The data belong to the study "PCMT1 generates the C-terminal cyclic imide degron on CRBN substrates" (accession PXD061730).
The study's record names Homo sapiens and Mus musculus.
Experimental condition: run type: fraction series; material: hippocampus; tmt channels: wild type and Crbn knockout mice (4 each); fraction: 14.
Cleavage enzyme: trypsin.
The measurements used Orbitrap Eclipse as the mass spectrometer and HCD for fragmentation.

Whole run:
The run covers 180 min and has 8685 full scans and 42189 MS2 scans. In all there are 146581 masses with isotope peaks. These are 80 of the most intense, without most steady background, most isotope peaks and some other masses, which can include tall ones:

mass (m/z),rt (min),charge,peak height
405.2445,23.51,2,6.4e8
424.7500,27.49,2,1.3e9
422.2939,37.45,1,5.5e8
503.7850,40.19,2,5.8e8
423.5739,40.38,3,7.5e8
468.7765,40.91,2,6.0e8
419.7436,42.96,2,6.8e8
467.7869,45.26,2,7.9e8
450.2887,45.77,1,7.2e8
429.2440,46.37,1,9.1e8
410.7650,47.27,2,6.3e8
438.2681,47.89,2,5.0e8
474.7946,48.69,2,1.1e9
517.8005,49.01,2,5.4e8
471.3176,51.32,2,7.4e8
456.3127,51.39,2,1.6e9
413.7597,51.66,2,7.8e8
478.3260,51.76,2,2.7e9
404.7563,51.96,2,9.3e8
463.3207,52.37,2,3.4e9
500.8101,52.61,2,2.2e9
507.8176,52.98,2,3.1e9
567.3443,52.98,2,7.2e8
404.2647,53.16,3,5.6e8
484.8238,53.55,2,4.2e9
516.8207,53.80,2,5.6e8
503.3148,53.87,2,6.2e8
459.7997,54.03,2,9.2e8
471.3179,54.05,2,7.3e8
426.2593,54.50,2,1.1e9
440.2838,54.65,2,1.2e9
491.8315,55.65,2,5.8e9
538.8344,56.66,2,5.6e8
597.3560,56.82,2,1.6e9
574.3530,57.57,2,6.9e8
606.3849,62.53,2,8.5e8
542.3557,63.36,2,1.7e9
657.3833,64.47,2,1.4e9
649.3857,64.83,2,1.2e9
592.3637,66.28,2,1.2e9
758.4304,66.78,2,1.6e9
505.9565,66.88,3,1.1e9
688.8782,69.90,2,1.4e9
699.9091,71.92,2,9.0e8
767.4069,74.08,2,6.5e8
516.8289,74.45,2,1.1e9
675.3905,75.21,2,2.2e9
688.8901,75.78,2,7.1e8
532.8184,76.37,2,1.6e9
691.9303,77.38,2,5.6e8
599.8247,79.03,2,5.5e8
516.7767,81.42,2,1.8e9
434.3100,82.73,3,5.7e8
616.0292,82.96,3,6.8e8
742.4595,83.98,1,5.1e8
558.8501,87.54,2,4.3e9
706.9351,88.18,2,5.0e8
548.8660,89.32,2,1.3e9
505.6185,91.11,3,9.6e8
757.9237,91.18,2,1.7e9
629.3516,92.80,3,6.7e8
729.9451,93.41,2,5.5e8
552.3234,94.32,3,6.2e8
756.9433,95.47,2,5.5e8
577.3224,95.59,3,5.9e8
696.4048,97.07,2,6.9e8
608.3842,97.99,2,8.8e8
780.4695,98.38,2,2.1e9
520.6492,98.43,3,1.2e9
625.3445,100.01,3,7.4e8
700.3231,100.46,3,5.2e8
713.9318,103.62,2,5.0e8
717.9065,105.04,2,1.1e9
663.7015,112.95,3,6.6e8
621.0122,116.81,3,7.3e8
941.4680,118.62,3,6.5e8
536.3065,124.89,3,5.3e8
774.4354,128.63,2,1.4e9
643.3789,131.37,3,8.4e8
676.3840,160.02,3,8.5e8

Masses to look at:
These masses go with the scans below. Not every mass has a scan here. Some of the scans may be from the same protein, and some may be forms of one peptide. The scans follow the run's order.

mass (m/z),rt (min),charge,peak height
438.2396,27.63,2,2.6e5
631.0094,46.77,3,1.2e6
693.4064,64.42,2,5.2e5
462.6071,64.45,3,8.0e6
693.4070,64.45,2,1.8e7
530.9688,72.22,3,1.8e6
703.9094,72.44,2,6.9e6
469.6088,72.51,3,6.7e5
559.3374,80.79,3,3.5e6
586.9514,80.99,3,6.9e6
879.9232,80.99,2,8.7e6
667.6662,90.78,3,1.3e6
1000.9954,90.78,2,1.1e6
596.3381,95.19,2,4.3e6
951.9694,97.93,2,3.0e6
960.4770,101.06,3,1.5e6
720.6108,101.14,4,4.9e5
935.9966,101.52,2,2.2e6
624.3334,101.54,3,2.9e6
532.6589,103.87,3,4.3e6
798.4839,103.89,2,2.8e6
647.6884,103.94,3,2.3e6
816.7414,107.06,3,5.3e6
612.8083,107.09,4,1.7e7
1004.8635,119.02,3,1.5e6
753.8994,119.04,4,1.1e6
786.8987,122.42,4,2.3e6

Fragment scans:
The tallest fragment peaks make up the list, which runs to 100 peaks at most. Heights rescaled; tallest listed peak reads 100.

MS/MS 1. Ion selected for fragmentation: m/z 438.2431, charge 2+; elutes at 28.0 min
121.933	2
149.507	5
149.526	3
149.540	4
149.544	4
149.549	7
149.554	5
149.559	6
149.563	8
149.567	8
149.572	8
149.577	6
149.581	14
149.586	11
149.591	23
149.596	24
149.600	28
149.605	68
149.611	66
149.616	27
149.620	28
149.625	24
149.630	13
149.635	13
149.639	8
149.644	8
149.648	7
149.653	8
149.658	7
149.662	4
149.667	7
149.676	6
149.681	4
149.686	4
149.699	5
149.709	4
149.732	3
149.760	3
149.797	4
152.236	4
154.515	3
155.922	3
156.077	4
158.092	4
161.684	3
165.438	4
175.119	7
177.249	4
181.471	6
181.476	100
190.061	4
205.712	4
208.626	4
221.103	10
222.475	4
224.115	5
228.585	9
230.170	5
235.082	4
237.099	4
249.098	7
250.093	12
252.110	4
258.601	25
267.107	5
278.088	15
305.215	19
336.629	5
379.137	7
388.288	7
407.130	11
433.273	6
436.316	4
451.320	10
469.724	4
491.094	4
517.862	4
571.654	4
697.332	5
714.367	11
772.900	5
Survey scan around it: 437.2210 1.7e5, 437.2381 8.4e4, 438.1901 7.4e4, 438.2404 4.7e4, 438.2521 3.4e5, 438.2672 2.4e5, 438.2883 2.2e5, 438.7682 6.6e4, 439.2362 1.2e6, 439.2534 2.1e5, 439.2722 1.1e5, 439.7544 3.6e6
Ions assigned: none made
Interpretation: not identified

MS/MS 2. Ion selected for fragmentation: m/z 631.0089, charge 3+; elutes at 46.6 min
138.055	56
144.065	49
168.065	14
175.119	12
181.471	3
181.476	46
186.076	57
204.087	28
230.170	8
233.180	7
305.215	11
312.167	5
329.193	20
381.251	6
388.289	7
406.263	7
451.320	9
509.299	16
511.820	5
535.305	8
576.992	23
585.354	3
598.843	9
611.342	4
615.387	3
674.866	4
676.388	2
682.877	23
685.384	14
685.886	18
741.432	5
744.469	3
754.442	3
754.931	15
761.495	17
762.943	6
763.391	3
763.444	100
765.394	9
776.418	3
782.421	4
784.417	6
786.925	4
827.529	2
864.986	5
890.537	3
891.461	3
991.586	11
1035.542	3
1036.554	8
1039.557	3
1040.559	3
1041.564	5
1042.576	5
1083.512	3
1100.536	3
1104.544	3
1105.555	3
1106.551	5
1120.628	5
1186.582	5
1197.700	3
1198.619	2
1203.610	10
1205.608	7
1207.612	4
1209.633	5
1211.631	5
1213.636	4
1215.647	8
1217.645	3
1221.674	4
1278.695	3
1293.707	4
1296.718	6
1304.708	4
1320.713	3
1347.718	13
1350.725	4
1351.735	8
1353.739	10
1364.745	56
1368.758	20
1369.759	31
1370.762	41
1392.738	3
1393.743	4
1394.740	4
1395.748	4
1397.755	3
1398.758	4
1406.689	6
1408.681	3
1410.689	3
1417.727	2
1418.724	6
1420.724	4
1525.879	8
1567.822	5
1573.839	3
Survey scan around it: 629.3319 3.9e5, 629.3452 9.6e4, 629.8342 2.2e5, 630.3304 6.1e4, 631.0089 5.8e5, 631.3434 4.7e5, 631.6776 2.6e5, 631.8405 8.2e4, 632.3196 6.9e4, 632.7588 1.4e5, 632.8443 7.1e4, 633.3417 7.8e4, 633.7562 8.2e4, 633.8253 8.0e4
Ions assigned:
175.119  y1
329.193  y3
761.495  y4
381.251  y4(2+)
890.537  y5
991.586  y6
1120.628  y7
406.263  b1
535.305  b2
765.394  b4
1197.700  b5
676.388  b7(2+)
312.167  y3-NH3
744.469  y4-NH3
138.055  HexNAc fragment
144.065  HexNAc fragment
168.065  HexNAc-2H2O
186.076  HexNAc-H2O
204.087  HexNAc
509.299  Y0(3+)
576.992  Y1(3+)
763.444  Y0(2+)
864.986  Y1(2+)
1525.879  Y0
305.215  whole tag
Interpretation: [TMTpro]-TETEK[TMTpro]PGR and O-linked sugar of composition HexNAc1Hex1 (+365.132 Da), position not fixed by the fragments
Probability: 0.90
Protein: Chondroitin sulfate proteoglycan 4 (Cspg4, Q8VHY0)

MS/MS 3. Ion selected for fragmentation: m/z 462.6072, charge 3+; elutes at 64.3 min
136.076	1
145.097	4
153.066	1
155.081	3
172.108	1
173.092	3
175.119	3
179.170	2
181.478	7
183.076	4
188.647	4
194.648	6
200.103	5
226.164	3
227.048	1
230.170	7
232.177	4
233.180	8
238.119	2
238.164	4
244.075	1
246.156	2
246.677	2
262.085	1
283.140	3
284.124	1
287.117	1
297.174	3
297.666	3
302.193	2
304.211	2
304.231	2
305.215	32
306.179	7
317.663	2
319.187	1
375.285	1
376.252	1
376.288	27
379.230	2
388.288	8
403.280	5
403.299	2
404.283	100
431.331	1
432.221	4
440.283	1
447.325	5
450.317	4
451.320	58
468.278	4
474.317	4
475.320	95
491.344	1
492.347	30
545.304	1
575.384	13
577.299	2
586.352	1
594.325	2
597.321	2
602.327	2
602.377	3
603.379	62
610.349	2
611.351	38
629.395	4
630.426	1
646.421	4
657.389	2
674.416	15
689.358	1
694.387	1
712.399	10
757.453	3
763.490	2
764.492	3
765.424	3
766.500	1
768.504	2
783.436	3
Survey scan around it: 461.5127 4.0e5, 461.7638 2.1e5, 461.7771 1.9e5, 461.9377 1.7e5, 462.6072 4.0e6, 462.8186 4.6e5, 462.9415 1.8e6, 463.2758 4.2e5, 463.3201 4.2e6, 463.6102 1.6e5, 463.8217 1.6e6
Ions assigned:
451.320  y1
226.164  y1(2+)
611.351  y2
306.179  y2(2+)
712.399  y3
783.436  y4
404.283  b1
475.320  b2
603.379  b3
674.416  b4
594.325  y2-NH3
297.666  y2-NH3(2+)
694.387  y3-H2O
765.424  y4-H2O
586.352  b3-NH3
657.389  b4-NH3
757.453  b5-H2O
376.288  a1
447.325  a2
575.384  a3
646.421  a4
145.097  internal AT-CO
155.081  internal AT-H2O
172.108  internal AQ-CO
173.092  internal AT
200.103  internal AQ
244.075  internal TC[Carbamidomethyl]-H2O
262.085  internal TC[Carbamidomethyl]
305.215  whole tag
Interpretation: [TMTpro]-VAQATC[Carbamidomethyl]K[TMTpro]
Probability: 0.99
Protein: Hydroxymethylglutaryl-CoA lyase, mitochondrial (Hmgcl, P38060)

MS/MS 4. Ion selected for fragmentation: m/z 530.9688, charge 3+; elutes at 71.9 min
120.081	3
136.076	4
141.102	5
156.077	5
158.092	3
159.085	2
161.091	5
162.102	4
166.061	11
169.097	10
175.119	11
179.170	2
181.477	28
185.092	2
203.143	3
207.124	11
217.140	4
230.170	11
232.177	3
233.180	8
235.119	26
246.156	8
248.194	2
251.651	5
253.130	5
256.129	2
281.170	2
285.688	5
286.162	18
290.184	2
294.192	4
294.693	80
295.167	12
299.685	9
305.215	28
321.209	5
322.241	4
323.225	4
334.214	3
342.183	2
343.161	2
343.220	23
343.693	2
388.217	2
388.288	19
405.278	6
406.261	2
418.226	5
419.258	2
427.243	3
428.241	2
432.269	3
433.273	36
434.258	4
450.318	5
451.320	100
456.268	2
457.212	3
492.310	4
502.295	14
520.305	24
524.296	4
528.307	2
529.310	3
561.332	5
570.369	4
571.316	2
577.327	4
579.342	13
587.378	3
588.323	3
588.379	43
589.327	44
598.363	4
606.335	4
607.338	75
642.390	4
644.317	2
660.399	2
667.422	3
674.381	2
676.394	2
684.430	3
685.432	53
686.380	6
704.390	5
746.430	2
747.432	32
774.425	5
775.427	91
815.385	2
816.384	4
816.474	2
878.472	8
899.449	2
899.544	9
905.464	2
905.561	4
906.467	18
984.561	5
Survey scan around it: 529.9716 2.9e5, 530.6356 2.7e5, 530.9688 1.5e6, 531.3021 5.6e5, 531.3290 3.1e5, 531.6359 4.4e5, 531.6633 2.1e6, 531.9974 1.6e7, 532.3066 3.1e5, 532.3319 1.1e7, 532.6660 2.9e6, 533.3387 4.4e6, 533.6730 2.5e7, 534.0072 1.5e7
Ions assigned:
451.320  y1
588.379  y2
294.693  y2(2+)
685.432  y3
343.220  y3(2+)
816.474  y4
984.561  y6
433.273  b1
520.305  b2
607.338  b3
704.390  b4
775.427  b5
906.467  b6
570.369  y2-H2O
667.422  y3-H2O
502.295  b2-H2O
589.327  b3-H2O
686.380  b4-H2O
405.278  a1
492.310  a2
579.342  a3
676.394  a4
747.432  a5
878.472  a6
141.102  internal PA-CO
169.097  internal PA
185.092  internal SP
207.124  internal PH-CO
235.119  internal PH
256.129  internal SPA
343.161  internal SSPA
305.215  whole tag
Interpretation: [TMTpro]-QSSPAMPHK[TMTpro]
Probability: 0.99
Protein: Traf2 and NCK-interacting protein kinase (Tnik, P83510)

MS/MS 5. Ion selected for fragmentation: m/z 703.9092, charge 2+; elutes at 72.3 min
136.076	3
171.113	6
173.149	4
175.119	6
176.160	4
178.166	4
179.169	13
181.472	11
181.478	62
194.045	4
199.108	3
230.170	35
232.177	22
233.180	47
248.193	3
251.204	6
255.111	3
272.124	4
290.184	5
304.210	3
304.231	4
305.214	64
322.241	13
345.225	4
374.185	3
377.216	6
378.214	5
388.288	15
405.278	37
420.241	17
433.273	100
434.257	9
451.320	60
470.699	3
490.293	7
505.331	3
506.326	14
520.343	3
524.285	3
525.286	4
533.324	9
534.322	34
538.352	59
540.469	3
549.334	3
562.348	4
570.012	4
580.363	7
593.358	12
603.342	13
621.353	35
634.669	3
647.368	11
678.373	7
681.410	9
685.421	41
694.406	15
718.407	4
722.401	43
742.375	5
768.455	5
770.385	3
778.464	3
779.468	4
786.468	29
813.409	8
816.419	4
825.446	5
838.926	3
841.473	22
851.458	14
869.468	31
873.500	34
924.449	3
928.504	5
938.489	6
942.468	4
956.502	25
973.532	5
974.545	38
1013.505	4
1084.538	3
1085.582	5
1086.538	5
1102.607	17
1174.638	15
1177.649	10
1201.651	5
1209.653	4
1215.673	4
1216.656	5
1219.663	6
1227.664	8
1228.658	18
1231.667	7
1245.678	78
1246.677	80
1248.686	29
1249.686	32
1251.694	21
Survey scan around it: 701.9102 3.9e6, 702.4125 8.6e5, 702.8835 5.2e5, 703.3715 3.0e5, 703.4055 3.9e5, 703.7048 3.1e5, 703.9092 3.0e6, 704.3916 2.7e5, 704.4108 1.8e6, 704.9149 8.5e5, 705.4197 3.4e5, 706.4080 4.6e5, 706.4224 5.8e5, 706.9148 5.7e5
Ions assigned:
451.320  y1
538.352  y2
685.421  y3
786.468  y4
873.500  y5
974.545  y6
433.273  b1
534.322  b2
621.353  b3
722.401  b4
869.468  b5
956.502  b6
520.343  y2-H2O
768.455  y4-H2O
603.342  b3-H2O
851.458  b5-H2O
938.489  b6-H2O
405.278  a1
506.326  a2
593.358  a3
694.406  a4
841.473  a5
928.504  a6
305.214  whole tag
Interpretation: [TMTpro]-QTSTFSK[TMTpro]
Probability: 0.99
Protein: Breast cancer anti-estrogen resistance protein 1 (Bcar1, Q61140)

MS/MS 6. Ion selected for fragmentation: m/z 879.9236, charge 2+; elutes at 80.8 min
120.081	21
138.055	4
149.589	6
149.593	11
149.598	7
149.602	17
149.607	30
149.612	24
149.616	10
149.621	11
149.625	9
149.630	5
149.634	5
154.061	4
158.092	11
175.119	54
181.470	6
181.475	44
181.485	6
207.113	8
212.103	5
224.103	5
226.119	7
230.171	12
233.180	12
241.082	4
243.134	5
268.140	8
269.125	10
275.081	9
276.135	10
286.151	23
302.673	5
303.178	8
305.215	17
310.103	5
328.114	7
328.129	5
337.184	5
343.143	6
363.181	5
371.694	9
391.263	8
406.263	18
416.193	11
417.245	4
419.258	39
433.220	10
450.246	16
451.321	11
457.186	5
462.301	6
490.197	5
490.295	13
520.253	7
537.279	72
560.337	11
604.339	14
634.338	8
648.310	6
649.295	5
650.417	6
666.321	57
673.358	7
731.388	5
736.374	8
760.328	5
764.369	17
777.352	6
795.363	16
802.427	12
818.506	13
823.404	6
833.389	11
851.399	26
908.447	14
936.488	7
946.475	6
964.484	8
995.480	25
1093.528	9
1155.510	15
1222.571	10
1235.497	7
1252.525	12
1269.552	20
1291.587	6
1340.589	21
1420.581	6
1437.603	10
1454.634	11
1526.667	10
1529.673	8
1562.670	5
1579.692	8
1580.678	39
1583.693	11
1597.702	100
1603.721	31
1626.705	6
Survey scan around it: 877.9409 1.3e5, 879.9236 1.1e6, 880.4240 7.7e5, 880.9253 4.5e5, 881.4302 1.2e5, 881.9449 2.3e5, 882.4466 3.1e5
Ions assigned:
175.119  y1
303.178  y2
450.246  y3
537.279  y4
666.321  y5
795.363  y6
908.447  y7
995.480  y8
1155.510  y9
1269.552  y10
1340.589  y11
419.258  b1
490.295  b2
604.339  b3
764.369  b4
851.399  b5
964.484  b6
1093.528  b7
1222.571  b8
158.092  y1-NH3
286.151  y2-NH3
433.220  y3-NH3
520.253  y4-NH3
648.310  y5-H2O
649.295  y5-NH3
777.352  y6-H2O
1252.525  y10-NH3
833.389  b5-H2O
946.475  b6-H2O
1291.587  b9-H2O
391.263  a1
462.301  a2
736.374  a4
823.404  a5
936.488  a6
243.134  internal IE
275.081  internal NC[Carbamidomethyl]
276.135  internal FQ
490.197  internal C[Carbamidomethyl]SIE
120.081  F immonium
305.215  whole tag
Interpretation: [TMTpro]-NANC[Carbamidomethyl]SIEESFQR
Probability: 0.99
Protein: Hydroxymethylglutaryl-CoA lyase, mitochondrial (Hmgcl, P38060)

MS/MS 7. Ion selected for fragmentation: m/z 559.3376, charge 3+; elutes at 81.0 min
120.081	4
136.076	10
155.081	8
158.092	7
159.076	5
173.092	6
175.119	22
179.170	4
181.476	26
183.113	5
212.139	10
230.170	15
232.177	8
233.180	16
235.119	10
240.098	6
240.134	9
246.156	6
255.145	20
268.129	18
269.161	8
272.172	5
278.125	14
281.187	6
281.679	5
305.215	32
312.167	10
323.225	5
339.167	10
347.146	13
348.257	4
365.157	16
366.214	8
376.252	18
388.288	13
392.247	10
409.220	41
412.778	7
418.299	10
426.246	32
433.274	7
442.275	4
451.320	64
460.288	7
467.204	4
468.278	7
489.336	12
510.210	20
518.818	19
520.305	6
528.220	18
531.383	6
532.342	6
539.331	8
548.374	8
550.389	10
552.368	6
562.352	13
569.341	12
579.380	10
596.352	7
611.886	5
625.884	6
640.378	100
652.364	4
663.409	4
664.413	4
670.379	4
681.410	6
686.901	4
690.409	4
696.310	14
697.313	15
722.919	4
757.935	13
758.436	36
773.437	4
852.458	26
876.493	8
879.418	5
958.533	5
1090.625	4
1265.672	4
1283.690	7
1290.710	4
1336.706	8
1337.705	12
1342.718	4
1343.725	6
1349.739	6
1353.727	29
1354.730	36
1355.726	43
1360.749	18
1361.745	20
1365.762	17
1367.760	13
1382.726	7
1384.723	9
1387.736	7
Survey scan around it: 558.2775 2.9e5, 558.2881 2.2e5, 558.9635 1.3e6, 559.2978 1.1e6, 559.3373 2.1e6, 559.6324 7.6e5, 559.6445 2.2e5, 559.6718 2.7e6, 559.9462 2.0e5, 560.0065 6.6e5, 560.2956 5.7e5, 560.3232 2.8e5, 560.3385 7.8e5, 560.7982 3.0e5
Ions assigned:
175.119  y1
272.172  y2
426.246  y4
539.331  y5
640.378  y6
852.458  y8
392.247  b1
412.778  b2(2+)
518.818  b4(2+)
569.341  b5(2+)
625.884  b6(2+)
158.092  y1-NH3
255.145  y2-NH3
312.167  y3-NH3
409.220  y4-NH3
305.215  whole tag
Interpretation: [TMTpro]-SK[TMTpro]PDTLPGPR
Probability: 0.99
Protein: Actin-binding LIM protein 2 (Ablim2, Q8BL65)

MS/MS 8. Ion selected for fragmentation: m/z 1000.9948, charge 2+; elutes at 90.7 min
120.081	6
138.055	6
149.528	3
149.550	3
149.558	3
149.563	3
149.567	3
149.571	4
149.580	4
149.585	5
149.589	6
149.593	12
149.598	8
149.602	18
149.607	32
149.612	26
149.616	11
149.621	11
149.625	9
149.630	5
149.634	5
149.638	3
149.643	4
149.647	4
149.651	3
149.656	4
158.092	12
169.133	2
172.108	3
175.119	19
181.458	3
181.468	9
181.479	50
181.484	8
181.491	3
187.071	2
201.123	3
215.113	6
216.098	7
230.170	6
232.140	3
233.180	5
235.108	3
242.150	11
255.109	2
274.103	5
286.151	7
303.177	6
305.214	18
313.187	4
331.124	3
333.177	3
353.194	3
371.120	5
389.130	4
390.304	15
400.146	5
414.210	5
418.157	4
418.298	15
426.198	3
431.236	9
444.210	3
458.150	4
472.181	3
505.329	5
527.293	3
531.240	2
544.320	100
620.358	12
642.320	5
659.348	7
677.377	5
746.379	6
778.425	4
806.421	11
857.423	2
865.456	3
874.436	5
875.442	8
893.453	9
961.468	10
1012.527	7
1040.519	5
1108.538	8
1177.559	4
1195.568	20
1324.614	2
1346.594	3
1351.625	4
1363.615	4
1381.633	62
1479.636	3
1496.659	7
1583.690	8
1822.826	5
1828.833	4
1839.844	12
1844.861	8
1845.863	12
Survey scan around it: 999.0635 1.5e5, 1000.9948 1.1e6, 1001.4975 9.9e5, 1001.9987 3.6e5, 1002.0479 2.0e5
Ions assigned:
175.119  y1
232.140  y2
303.177  y3
431.236  y4
544.320  y5
659.348  y6
746.379  y7
874.436  y8
961.468  y9
1108.538  y10
1195.568  y11
1324.614  y12
1381.633  y13
1496.659  y14
1583.690  y15
418.298  b1
505.329  b2
620.358  b3
677.377  b4
806.421  b5
893.453  b6
1040.519  b7
158.092  y1-NH3
215.113  y2-NH3
286.151  y3-NH3
414.210  y4-NH3
527.293  y5-NH3
642.320  y6-NH3
1177.559  y11-H2O
1363.615  y13-H2O
1479.636  y14-NH3
875.442  b6-H2O
390.304  a1
778.425  a5
865.456  a6
1012.527  a7
187.071  internal GE
216.098  internal SQ
235.108  internal SF
242.150  internal LQ
274.103  internal GES
313.187  internal LQA
331.124  internal QSD
389.130  internal SDGE
418.157  internal SQSD
444.210  internal QSDL
120.081  F immonium
305.214  whole tag
Interpretation: [TMTpro]-LSDGESFSQSDLQAGR
Probability: 0.99
Protein: Chondroitin sulfate proteoglycan 4 (Cspg4, Q8VHY0)

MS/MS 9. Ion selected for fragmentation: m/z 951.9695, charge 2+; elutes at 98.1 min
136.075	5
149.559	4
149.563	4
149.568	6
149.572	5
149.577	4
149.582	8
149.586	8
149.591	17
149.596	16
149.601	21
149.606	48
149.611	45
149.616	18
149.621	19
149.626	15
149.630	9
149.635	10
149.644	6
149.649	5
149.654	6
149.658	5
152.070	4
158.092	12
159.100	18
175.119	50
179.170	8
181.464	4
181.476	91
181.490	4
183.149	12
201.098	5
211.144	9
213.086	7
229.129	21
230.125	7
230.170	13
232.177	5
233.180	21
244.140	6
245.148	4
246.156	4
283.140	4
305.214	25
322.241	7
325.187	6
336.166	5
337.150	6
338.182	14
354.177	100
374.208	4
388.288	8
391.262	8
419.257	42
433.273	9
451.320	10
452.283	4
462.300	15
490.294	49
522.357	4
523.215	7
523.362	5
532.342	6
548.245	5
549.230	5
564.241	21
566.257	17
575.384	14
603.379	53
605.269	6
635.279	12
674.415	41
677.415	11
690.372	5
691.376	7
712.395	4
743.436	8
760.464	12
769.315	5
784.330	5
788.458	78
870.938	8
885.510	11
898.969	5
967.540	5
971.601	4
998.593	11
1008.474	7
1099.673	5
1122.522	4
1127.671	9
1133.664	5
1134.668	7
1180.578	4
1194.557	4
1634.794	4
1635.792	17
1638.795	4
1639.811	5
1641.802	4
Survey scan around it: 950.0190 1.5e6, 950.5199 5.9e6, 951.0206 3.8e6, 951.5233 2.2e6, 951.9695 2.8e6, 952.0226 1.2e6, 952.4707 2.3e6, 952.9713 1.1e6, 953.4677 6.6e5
Ions assigned: none made
Interpretation: no reliable match

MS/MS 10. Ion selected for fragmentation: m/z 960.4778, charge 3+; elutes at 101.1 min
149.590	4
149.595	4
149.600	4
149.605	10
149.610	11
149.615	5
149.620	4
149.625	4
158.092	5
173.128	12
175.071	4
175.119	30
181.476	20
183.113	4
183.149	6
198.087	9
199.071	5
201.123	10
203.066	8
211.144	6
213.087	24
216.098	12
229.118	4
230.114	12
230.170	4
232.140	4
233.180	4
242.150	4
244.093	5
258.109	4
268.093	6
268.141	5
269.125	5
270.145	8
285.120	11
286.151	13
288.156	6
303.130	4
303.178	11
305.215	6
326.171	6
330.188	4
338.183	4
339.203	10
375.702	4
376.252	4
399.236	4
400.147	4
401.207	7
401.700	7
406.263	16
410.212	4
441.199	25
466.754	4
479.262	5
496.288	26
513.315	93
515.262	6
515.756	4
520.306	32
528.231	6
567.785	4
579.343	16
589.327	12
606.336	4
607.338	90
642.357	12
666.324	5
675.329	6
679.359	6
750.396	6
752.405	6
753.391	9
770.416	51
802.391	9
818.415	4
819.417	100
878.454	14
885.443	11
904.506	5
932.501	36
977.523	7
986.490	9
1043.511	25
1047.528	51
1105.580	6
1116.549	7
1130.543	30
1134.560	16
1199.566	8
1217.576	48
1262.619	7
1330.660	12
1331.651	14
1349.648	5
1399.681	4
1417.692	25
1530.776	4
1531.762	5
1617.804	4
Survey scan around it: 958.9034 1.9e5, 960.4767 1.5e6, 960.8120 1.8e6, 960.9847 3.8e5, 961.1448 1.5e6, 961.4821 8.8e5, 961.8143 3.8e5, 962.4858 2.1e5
Ions assigned:
175.119  y1
303.178  y2
513.315  y4
642.357  y5
770.416  y6
885.443  y7
986.490  y8
1043.511  y9
1130.543  y10
1217.576  y11
1330.660  y12
1417.692  y13
1530.776  y14
1617.804  y15
406.263  b1
520.306  b2
607.338  b3
819.417  b5
932.501  b6
1047.528  b7
1134.560  b8
1262.619  b9
1349.648  b10
158.092  y1-NH3
286.151  y2-NH3
399.236  y3-NH3
496.288  y4-NH3
752.405  y6-H2O
753.391  y6-NH3
1199.566  y11-H2O
1399.681  y13-H2O
589.327  b3-H2O
802.391  b5-NH3
1116.549  b8-H2O
1331.651  b10-H2O
1531.762  b12-H2O
579.343  a3
904.506  a6
173.128  internal SL-CO
175.071  internal SS
183.113  internal SL-H2O
183.149  internal PL-CO
198.087  internal SQ-H2O
201.123  internal SL
203.066  internal DS
211.144  internal PL
213.087  internal PD
216.098  internal SQ
229.118  internal DL
230.114  internal QE-CO
242.150  internal LQ
244.093  internal DQ
258.109  internal QE
270.145  internal SLS-H2O
285.120  internal SQS-H2O
288.156  internal SLS
303.130  internal SQS
326.171  internal PDL
339.203  internal PLQ
441.199  internal PDLD
528.231  internal PDLDS
305.215  whole tag
Interpretation: [TMTpro]-TNSPDLDSQSLSLSSGTDQEPLQR
Probability: 0.99
Protein: Actin-binding LIM protein 2 (Ablim2, Q8BL65)

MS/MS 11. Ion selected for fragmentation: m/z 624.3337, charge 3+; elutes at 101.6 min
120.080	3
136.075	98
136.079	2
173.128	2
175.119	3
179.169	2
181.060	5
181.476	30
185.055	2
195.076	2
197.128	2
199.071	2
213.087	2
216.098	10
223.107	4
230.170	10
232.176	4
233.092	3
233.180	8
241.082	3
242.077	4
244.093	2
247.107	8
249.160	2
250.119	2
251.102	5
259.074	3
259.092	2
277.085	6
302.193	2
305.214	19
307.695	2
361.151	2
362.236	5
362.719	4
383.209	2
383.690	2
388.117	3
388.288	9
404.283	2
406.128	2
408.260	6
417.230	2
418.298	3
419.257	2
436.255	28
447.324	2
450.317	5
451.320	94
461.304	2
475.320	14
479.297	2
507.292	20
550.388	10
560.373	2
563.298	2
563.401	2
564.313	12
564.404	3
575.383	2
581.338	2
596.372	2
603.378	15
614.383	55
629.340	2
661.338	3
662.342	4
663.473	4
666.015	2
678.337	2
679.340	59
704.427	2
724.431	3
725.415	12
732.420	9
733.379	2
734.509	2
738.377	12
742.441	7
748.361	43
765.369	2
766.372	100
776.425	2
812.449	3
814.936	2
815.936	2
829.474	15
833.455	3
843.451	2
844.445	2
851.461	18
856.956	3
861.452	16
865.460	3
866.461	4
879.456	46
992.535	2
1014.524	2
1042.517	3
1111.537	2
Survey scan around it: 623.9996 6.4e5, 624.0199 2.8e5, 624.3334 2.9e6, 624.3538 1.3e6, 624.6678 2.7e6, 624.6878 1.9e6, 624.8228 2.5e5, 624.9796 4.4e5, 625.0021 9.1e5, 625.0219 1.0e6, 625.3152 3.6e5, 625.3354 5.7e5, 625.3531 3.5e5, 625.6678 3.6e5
Ions assigned:
451.320  y1
614.383  y2
307.695  y2(2+)
742.441  y3
829.474  y4
992.535  y5
436.255  b1
507.292  b2
564.313  b3
679.340  b4
766.372  b5
879.456  b6
1042.517  b7
596.372  y2-H2O
724.431  y3-H2O
725.415  y3-NH3
812.449  y4-NH3
748.361  b5-H2O
861.452  b6-H2O
1111.537  b8-H2O
408.260  a1
479.297  a2
738.377  a5
851.461  a6
1014.524  a7
216.098  internal SQ
223.107  internal YS-CO
233.092  internal YS-H2O
244.093  internal AGD
251.102  internal YS
136.075  Y immonium
305.214  whole tag
Interpretation: [TMTpro]-MAGDSLYSQYK[TMTpro]
Probability: 0.99
Protein: a variant or close relative of Actin-binding LIM protein 2 (Ablim2, Q8BL65)

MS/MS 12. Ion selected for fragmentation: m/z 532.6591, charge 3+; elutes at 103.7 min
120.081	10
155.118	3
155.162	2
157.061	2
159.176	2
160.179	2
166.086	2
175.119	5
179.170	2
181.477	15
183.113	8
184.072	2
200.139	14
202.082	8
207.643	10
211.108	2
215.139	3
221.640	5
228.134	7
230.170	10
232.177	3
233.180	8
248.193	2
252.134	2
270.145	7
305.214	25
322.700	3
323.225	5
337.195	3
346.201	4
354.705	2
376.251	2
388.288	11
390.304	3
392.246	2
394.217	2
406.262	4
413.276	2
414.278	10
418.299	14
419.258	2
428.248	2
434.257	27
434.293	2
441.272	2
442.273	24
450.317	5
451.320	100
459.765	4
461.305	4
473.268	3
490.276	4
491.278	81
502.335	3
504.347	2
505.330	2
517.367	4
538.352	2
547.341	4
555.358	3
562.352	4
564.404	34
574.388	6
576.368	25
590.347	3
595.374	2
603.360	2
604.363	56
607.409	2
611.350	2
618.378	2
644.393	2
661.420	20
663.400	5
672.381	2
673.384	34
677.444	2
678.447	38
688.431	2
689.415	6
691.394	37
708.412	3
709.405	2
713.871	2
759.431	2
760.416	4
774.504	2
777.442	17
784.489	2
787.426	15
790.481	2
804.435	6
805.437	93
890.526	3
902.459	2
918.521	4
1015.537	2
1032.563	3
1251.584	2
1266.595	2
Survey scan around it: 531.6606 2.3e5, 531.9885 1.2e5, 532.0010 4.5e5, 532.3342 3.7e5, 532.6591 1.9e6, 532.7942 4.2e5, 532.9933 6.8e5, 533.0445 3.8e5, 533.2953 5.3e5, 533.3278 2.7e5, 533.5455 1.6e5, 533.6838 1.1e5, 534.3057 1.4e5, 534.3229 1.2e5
Ions assigned:
451.320  y1
564.404  y2
678.447  y3
434.257  b1
491.278  b2
604.363  b3
691.394  b4
805.437  b5
918.521  b6
1032.563  b7
434.293  y1-NH3
661.420  y3-NH3
774.504  y4-NH3
473.268  b2-H2O
673.384  b4-H2O
787.426  b5-H2O
1015.537  b7-NH3
406.262  a1
576.368  a3
663.400  a4
777.442  a5
890.526  a6
184.072  internal SN-H2O
200.139  internal NI-CO
202.082  internal SN
228.134  internal NI
428.248  internal LSNI
305.214  whole tag
Interpretation: [TMTpro]-EGLSNINLK[TMTpro]
Probability: 0.99
Protein: EEF1A lysine methyltransferase 2 (Eef1akmt2, Q9D853)

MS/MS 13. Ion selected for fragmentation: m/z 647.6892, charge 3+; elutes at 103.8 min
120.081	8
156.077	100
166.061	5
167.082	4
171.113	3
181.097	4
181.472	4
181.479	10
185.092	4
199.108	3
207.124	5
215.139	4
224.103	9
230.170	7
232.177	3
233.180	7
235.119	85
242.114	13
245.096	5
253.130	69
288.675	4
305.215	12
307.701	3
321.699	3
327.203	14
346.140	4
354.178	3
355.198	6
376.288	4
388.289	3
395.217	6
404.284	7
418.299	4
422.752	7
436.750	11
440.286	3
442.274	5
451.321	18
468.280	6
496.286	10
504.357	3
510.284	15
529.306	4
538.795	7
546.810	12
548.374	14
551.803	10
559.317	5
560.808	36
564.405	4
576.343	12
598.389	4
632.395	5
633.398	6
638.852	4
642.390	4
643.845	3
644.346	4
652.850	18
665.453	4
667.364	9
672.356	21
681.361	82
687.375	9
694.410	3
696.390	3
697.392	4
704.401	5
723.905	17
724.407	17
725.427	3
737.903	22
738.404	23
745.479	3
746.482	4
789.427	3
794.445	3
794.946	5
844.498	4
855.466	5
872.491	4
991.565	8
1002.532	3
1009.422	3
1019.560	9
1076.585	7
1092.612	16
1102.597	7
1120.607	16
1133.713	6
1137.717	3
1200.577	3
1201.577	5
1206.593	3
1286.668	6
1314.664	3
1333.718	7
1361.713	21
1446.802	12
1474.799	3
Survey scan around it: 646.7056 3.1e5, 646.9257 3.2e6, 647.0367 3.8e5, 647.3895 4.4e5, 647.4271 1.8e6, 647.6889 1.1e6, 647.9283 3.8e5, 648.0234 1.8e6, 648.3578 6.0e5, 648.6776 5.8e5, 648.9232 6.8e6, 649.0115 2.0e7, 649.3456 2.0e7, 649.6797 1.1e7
Ions assigned:
156.077  y1
253.130  y2
354.178  y3
724.407  y7
576.343  b2
288.675  b2(2+)
704.401  b3
872.491  b5
436.750  b5(2+)
1019.560  b6
510.284  b6(2+)
1120.607  b7
560.808  b7(2+)
652.850  b9(2+)
1361.713  b10
681.361  b10(2+)
1474.799  b11
737.903  b11(2+)
794.445  b12(2+)
235.119  y2-H2O
559.317  b2-NH3
687.375  b3-NH3
855.466  b5-NH3
1002.532  b6-NH3
1102.597  b7-H2O
551.803  b7-H2O(2+)
643.845  b9-H2O(2+)
672.356  b10-H2O(2+)
844.498  a5
991.565  a6
1092.612  a7
1333.718  a10
1446.802  a11
167.082  internal PS-H2O
171.113  internal GI
181.097  internal TP-H2O
185.092  internal PS
199.108  internal TP
215.139  internal LT
224.103  internal PSG-H2O
242.114  internal PSG
355.198  internal PSGI
468.280  internal PSGIL
120.081  F immonium
305.215  whole tag
644.346  b9-H2O(2+)+i
738.404  b11(2+)+i
794.946  b12(2+)+i
Interpretation: [TMTpro]-RDQPAFTPSGILTPH
Probability: 0.99
Protein: 5'-3' exoribonuclease 2 (Xrn2, Q9DBR1)

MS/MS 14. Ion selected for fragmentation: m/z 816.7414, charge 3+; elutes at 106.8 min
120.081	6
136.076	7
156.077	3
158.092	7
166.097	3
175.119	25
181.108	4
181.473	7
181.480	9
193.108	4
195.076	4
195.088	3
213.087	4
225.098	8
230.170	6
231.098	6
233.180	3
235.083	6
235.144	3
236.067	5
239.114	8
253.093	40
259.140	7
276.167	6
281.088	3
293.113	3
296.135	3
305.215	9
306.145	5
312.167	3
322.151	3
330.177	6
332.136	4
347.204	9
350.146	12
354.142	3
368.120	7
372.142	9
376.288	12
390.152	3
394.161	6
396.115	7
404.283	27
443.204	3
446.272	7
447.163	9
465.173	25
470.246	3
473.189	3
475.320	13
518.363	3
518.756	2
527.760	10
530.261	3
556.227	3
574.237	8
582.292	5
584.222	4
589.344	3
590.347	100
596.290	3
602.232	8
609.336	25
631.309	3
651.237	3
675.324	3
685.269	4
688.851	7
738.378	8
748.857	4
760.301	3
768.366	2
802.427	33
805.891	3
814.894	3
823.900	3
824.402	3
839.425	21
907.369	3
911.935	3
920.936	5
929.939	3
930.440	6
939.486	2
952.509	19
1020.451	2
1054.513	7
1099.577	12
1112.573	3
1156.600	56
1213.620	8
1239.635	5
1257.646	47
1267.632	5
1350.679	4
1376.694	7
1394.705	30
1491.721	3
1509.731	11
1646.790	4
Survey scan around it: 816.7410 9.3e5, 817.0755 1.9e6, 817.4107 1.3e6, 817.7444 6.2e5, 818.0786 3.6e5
Ions assigned:
175.119  y1
276.167  y2
347.204  y3
446.272  y4
609.336  y5
738.378  y6
839.425  y7
952.509  y8
1099.577  y9
1156.600  y10
1257.646  y11
1394.705  y12
1509.731  y13
1646.790  y14
823.900  y14(2+)
929.939  y16(2+)
404.283  b1
475.320  b2
590.347  b3
802.427  b5
939.486  b6
470.246  b6(2+)
1054.513  b7
527.760  b7(2+)
596.290  b8(2+)
675.324  b10(2+)
748.857  b11(2+)
158.092  y1-NH3
259.140  y2-NH3
330.177  y3-NH3
1239.635  y11-H2O
1376.694  y12-H2O
688.851  y12-H2O(2+)
1491.721  y13-H2O
814.894  y14-H2O(2+)
920.936  y16-H2O(2+)
518.756  b7-H2O(2+)
376.288  a1
213.087  internal DP
225.098  internal DH-CO
231.098  internal TE
239.114  internal HT
253.093  internal DH
293.113  internal EY
296.135  internal HTG
306.145  internal TGF
350.146  internal PDH
354.142  internal DHT
368.120  internal DHD
390.152  internal HDH
394.161  internal TEY
443.204  internal HTGF
465.173  internal DPDH
602.232  internal PDHDH
120.081  F immonium
136.076  Y immonium
305.215  whole tag
824.402  y14(2+)+i
Interpretation: [TMTpro]-VADPDHDHTGFLTEYVATR
Probability: 0.99
Protein: Mitogen-activated protein kinase 1 (Mapk1, P63085)

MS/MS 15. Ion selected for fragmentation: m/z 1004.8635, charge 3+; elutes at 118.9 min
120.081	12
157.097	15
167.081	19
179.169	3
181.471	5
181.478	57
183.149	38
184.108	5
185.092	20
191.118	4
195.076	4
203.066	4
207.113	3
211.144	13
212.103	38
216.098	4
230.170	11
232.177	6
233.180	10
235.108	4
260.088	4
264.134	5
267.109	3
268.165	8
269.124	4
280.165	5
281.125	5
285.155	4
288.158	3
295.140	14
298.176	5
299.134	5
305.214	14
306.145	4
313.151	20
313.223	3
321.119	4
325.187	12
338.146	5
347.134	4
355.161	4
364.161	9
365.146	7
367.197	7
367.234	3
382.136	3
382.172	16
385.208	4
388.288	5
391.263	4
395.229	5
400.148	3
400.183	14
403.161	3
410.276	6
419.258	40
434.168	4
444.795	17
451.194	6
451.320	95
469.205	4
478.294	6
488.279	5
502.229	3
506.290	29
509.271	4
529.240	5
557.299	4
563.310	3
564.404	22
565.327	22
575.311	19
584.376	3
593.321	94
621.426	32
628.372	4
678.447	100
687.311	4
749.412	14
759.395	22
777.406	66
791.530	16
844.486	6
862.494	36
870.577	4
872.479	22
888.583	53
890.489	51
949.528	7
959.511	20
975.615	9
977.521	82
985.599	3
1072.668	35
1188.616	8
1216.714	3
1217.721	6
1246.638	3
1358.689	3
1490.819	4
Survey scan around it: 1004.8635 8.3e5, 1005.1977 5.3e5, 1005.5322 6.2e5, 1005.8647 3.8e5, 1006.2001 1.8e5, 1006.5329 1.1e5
Ions assigned:
451.320  y1
564.404  y2
621.426  y3
678.447  y4
791.530  y5
888.583  y6
444.795  y6(2+)
975.615  y7
1072.668  y8
1216.714  y10
419.258  b1
506.290  b2
593.321  b3
777.406  b5
890.489  b6
977.521  b7
1188.616  b9
488.279  b2-H2O
575.311  b3-H2O
759.395  b5-H2O
872.479  b6-H2O
959.511  b7-H2O
1358.689  b11-H2O
391.263  a1
478.294  a2
565.327  a3
749.412  a5
862.494  a6
949.528  a7
157.097  internal SP-CO
167.081  internal SP-H2O
183.149  internal PL-CO
184.108  internal PN-CO
185.092  internal SP
203.066  internal SD
207.113  internal SF-CO
211.144  internal PL
212.103  internal PN
216.098  internal NT
235.108  internal SF
260.088  internal SDG
268.165  internal PLG
280.165  internal PSI-H2O
281.125  internal SPN-H2O
295.140  internal PNT-H2O
298.176  internal PSI
299.134  internal SPN
306.145  internal SFA
313.151  internal PNT
325.187  internal PLGG
385.208  internal SPSI
395.229  internal PSPL
400.183  internal SPNT
509.271  internal PSPLGG
120.081  F immonium
305.214  whole tag
Interpretation: [TMTpro]-NSSPSISPNTSFASDGSPSPLGGIK[TMTpro]
Probability: 0.99
Protein: 5'-3' exoribonuclease 2 (Xrn2, Q9DBR1)

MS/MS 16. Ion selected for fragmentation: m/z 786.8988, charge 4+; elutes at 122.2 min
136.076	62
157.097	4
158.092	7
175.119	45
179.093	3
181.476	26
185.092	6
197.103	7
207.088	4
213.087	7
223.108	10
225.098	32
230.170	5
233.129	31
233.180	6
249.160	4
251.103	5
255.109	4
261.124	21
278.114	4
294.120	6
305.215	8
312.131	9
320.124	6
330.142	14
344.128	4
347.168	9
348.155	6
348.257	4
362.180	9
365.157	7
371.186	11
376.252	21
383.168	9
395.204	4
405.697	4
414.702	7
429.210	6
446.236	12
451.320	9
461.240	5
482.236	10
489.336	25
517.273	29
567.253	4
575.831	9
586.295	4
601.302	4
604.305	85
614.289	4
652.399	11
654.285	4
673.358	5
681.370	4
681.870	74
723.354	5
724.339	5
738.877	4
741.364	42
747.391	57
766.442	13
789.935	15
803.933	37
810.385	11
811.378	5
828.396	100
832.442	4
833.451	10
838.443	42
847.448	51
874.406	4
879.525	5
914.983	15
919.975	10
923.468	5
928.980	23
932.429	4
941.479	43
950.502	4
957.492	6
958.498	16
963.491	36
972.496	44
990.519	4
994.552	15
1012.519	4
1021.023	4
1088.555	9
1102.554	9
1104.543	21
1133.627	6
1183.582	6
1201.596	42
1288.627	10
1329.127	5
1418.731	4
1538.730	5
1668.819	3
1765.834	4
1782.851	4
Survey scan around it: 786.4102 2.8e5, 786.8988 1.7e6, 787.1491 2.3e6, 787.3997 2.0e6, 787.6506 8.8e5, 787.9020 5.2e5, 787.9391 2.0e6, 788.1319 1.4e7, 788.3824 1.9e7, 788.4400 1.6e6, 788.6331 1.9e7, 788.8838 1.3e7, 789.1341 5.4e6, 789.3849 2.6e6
Ions assigned:
175.119  y1
347.168  y3
446.236  y4
517.273  y5
604.305  y6
741.364  y7
371.186  y7(2+)
828.396  y8
414.702  y8(2+)
941.479  y9
1104.543  y10
1201.596  y11
601.302  y11(2+)
1288.627  y12
1538.730  y14
1782.851  y16
376.252  b1
489.336  b2
652.399  b3
766.442  b4
879.525  b5
994.552  b6
575.831  b7(2+)
681.870  b9(2+)
747.391  b10(2+)
803.933  b11(2+)
847.448  b12(2+)
928.980  b13(2+)
972.496  b14(2+)
1021.023  b15(2+)
1102.554  b16(2+)
158.092  y1-NH3
330.142  y3-NH3
429.210  y4-NH3
586.295  y6-H2O
723.354  y7-H2O
724.339  y7-NH3
362.180  y7-H2O(2+)
810.385  y8-H2O
405.697  y8-H2O(2+)
923.468  y9-H2O
1183.582  y11-H2O
1765.834  y16-NH3
1133.627  b7-NH3
673.358  b9-NH3(2+)
738.877  b10-NH3(2+)
838.443  b12-H2O(2+)
919.975  b13-H2O(2+)
963.491  b14-H2O(2+)
1012.519  b15-NH3(2+)
348.257  a1
157.097  internal VG
185.092  internal SP
197.103  internal SH-CO
207.088  internal SH-H2O
213.087  internal PD
223.108  internal SY-CO
225.098  internal SH
233.129  internal PY-CO
251.103  internal SY
261.124  internal PY
278.114  internal YN
294.120  internal SHS-H2O
312.131  internal SHS
344.128  internal PDM
348.155  internal YSP
383.168  internal SHSA
395.204  internal HSAV
461.240  internal SPYI
136.076  Y immonium
305.215  whole tag
Interpretation: [TMTpro]-AIYNIDRPDMISYSPYISHSAVGDR
Probability: 0.99
Protein: Actin-binding LIM protein 2 (Ablim2, Q8BL65)

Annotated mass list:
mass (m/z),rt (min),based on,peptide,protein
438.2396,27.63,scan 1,unknown,-
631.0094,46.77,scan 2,[TMTpro]-TETEK[TMTpro]PGR with O-linked sugar of composition HexNAc1Hex1 (+365.132 Da); the site is not settled,Cspg4
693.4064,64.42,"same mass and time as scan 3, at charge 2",[TMTpro]-VAQATC[Carbamidomethyl]K[TMTpro],Hmgcl
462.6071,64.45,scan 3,[TMTpro]-VAQATC[Carbamidomethyl]K[TMTpro],Hmgcl
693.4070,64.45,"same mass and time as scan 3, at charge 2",[TMTpro]-VAQATC[Carbamidomethyl]K[TMTpro],Hmgcl
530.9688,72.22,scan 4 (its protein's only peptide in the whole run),[TMTpro]-QSSPAMPHK[TMTpro],Tnik (rests on one peptide)
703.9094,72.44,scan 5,[TMTpro]-QTSTFSK[TMTpro],Bcar1
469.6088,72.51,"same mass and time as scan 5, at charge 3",[TMTpro]-QTSTFSK[TMTpro],Bcar1
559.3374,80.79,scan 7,[TMTpro]-SK[TMTpro]PDTLPGPR,Ablim2
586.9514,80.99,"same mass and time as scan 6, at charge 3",[TMTpro]-NANC[Carbamidomethyl]SIEESFQR,Hmgcl
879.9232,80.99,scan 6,[TMTpro]-NANC[Carbamidomethyl]SIEESFQR,Hmgcl
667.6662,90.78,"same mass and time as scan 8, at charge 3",[TMTpro]-LSDGESFSQSDLQAGR,Cspg4
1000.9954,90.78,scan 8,[TMTpro]-LSDGESFSQSDLQAGR,Cspg4
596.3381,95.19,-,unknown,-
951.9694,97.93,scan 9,unknown,-
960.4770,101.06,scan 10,[TMTpro]-TNSPDLDSQSLSLSSGTDQEPLQR,Ablim2
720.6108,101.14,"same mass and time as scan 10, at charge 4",[TMTpro]-TNSPDLDSQSLSLSSGTDQEPLQR,Ablim2
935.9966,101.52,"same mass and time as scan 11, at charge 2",[TMTpro]-MAGDSLYSQYK[TMTpro],a variant or close relative of Ablim2
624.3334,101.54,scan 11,[TMTpro]-MAGDSLYSQYK[TMTpro],a variant or close relative of Ablim2
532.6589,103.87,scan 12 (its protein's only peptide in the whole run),[TMTpro]-EGLSNINLK[TMTpro],Eef1akmt2 (rests on one peptide)
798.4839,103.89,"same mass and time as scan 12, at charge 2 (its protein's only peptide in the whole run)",[TMTpro]-EGLSNINLK[TMTpro],Eef1akmt2 (rests on one peptide)
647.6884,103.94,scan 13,[TMTpro]-RDQPAFTPSGILTPH,Xrn2
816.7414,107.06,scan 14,[TMTpro]-VADPDHDHTGFLTEYVATR,Mapk1
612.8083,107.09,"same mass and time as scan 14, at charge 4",[TMTpro]-VADPDHDHTGFLTEYVATR,Mapk1
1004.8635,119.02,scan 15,[TMTpro]-NSSPSISPNTSFASDGSPSPLGGIK[TMTpro],Xrn2
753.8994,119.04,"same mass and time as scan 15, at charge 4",[TMTpro]-NSSPSISPNTSFASDGSPSPLGGIK[TMTpro],Xrn2
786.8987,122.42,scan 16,[TMTpro]-AIYNIDRPDMISYSPYISHSAVGDR,Ablim2

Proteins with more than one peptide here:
- Scans 2 and 8: 2 peptides of Chondroitin sulfate proteoglycan 4 (Cspg4, Q8VHY0). These scans cover residues 846-861 and 2189-2196 of its 2327 residues.
- Scans 3 and 6: 2 peptides of Hydroxymethylglutaryl-CoA lyase, mitochondrial (Hmgcl, P38060). These scans cover residues 138-149 and 318-324 of its 325 residues.
- Scans 7, 10, 11 and 16: 4 peptides of Actin-binding LIM protein 2 (Ablim2, Q8BL65) or of its close relatives.
- Scans 13 and 15: 2 peptides of 5'-3' exoribonuclease 2 (Xrn2, Q9DBR1). These scans cover residues 427-441 and 469-493 of its 951 residues.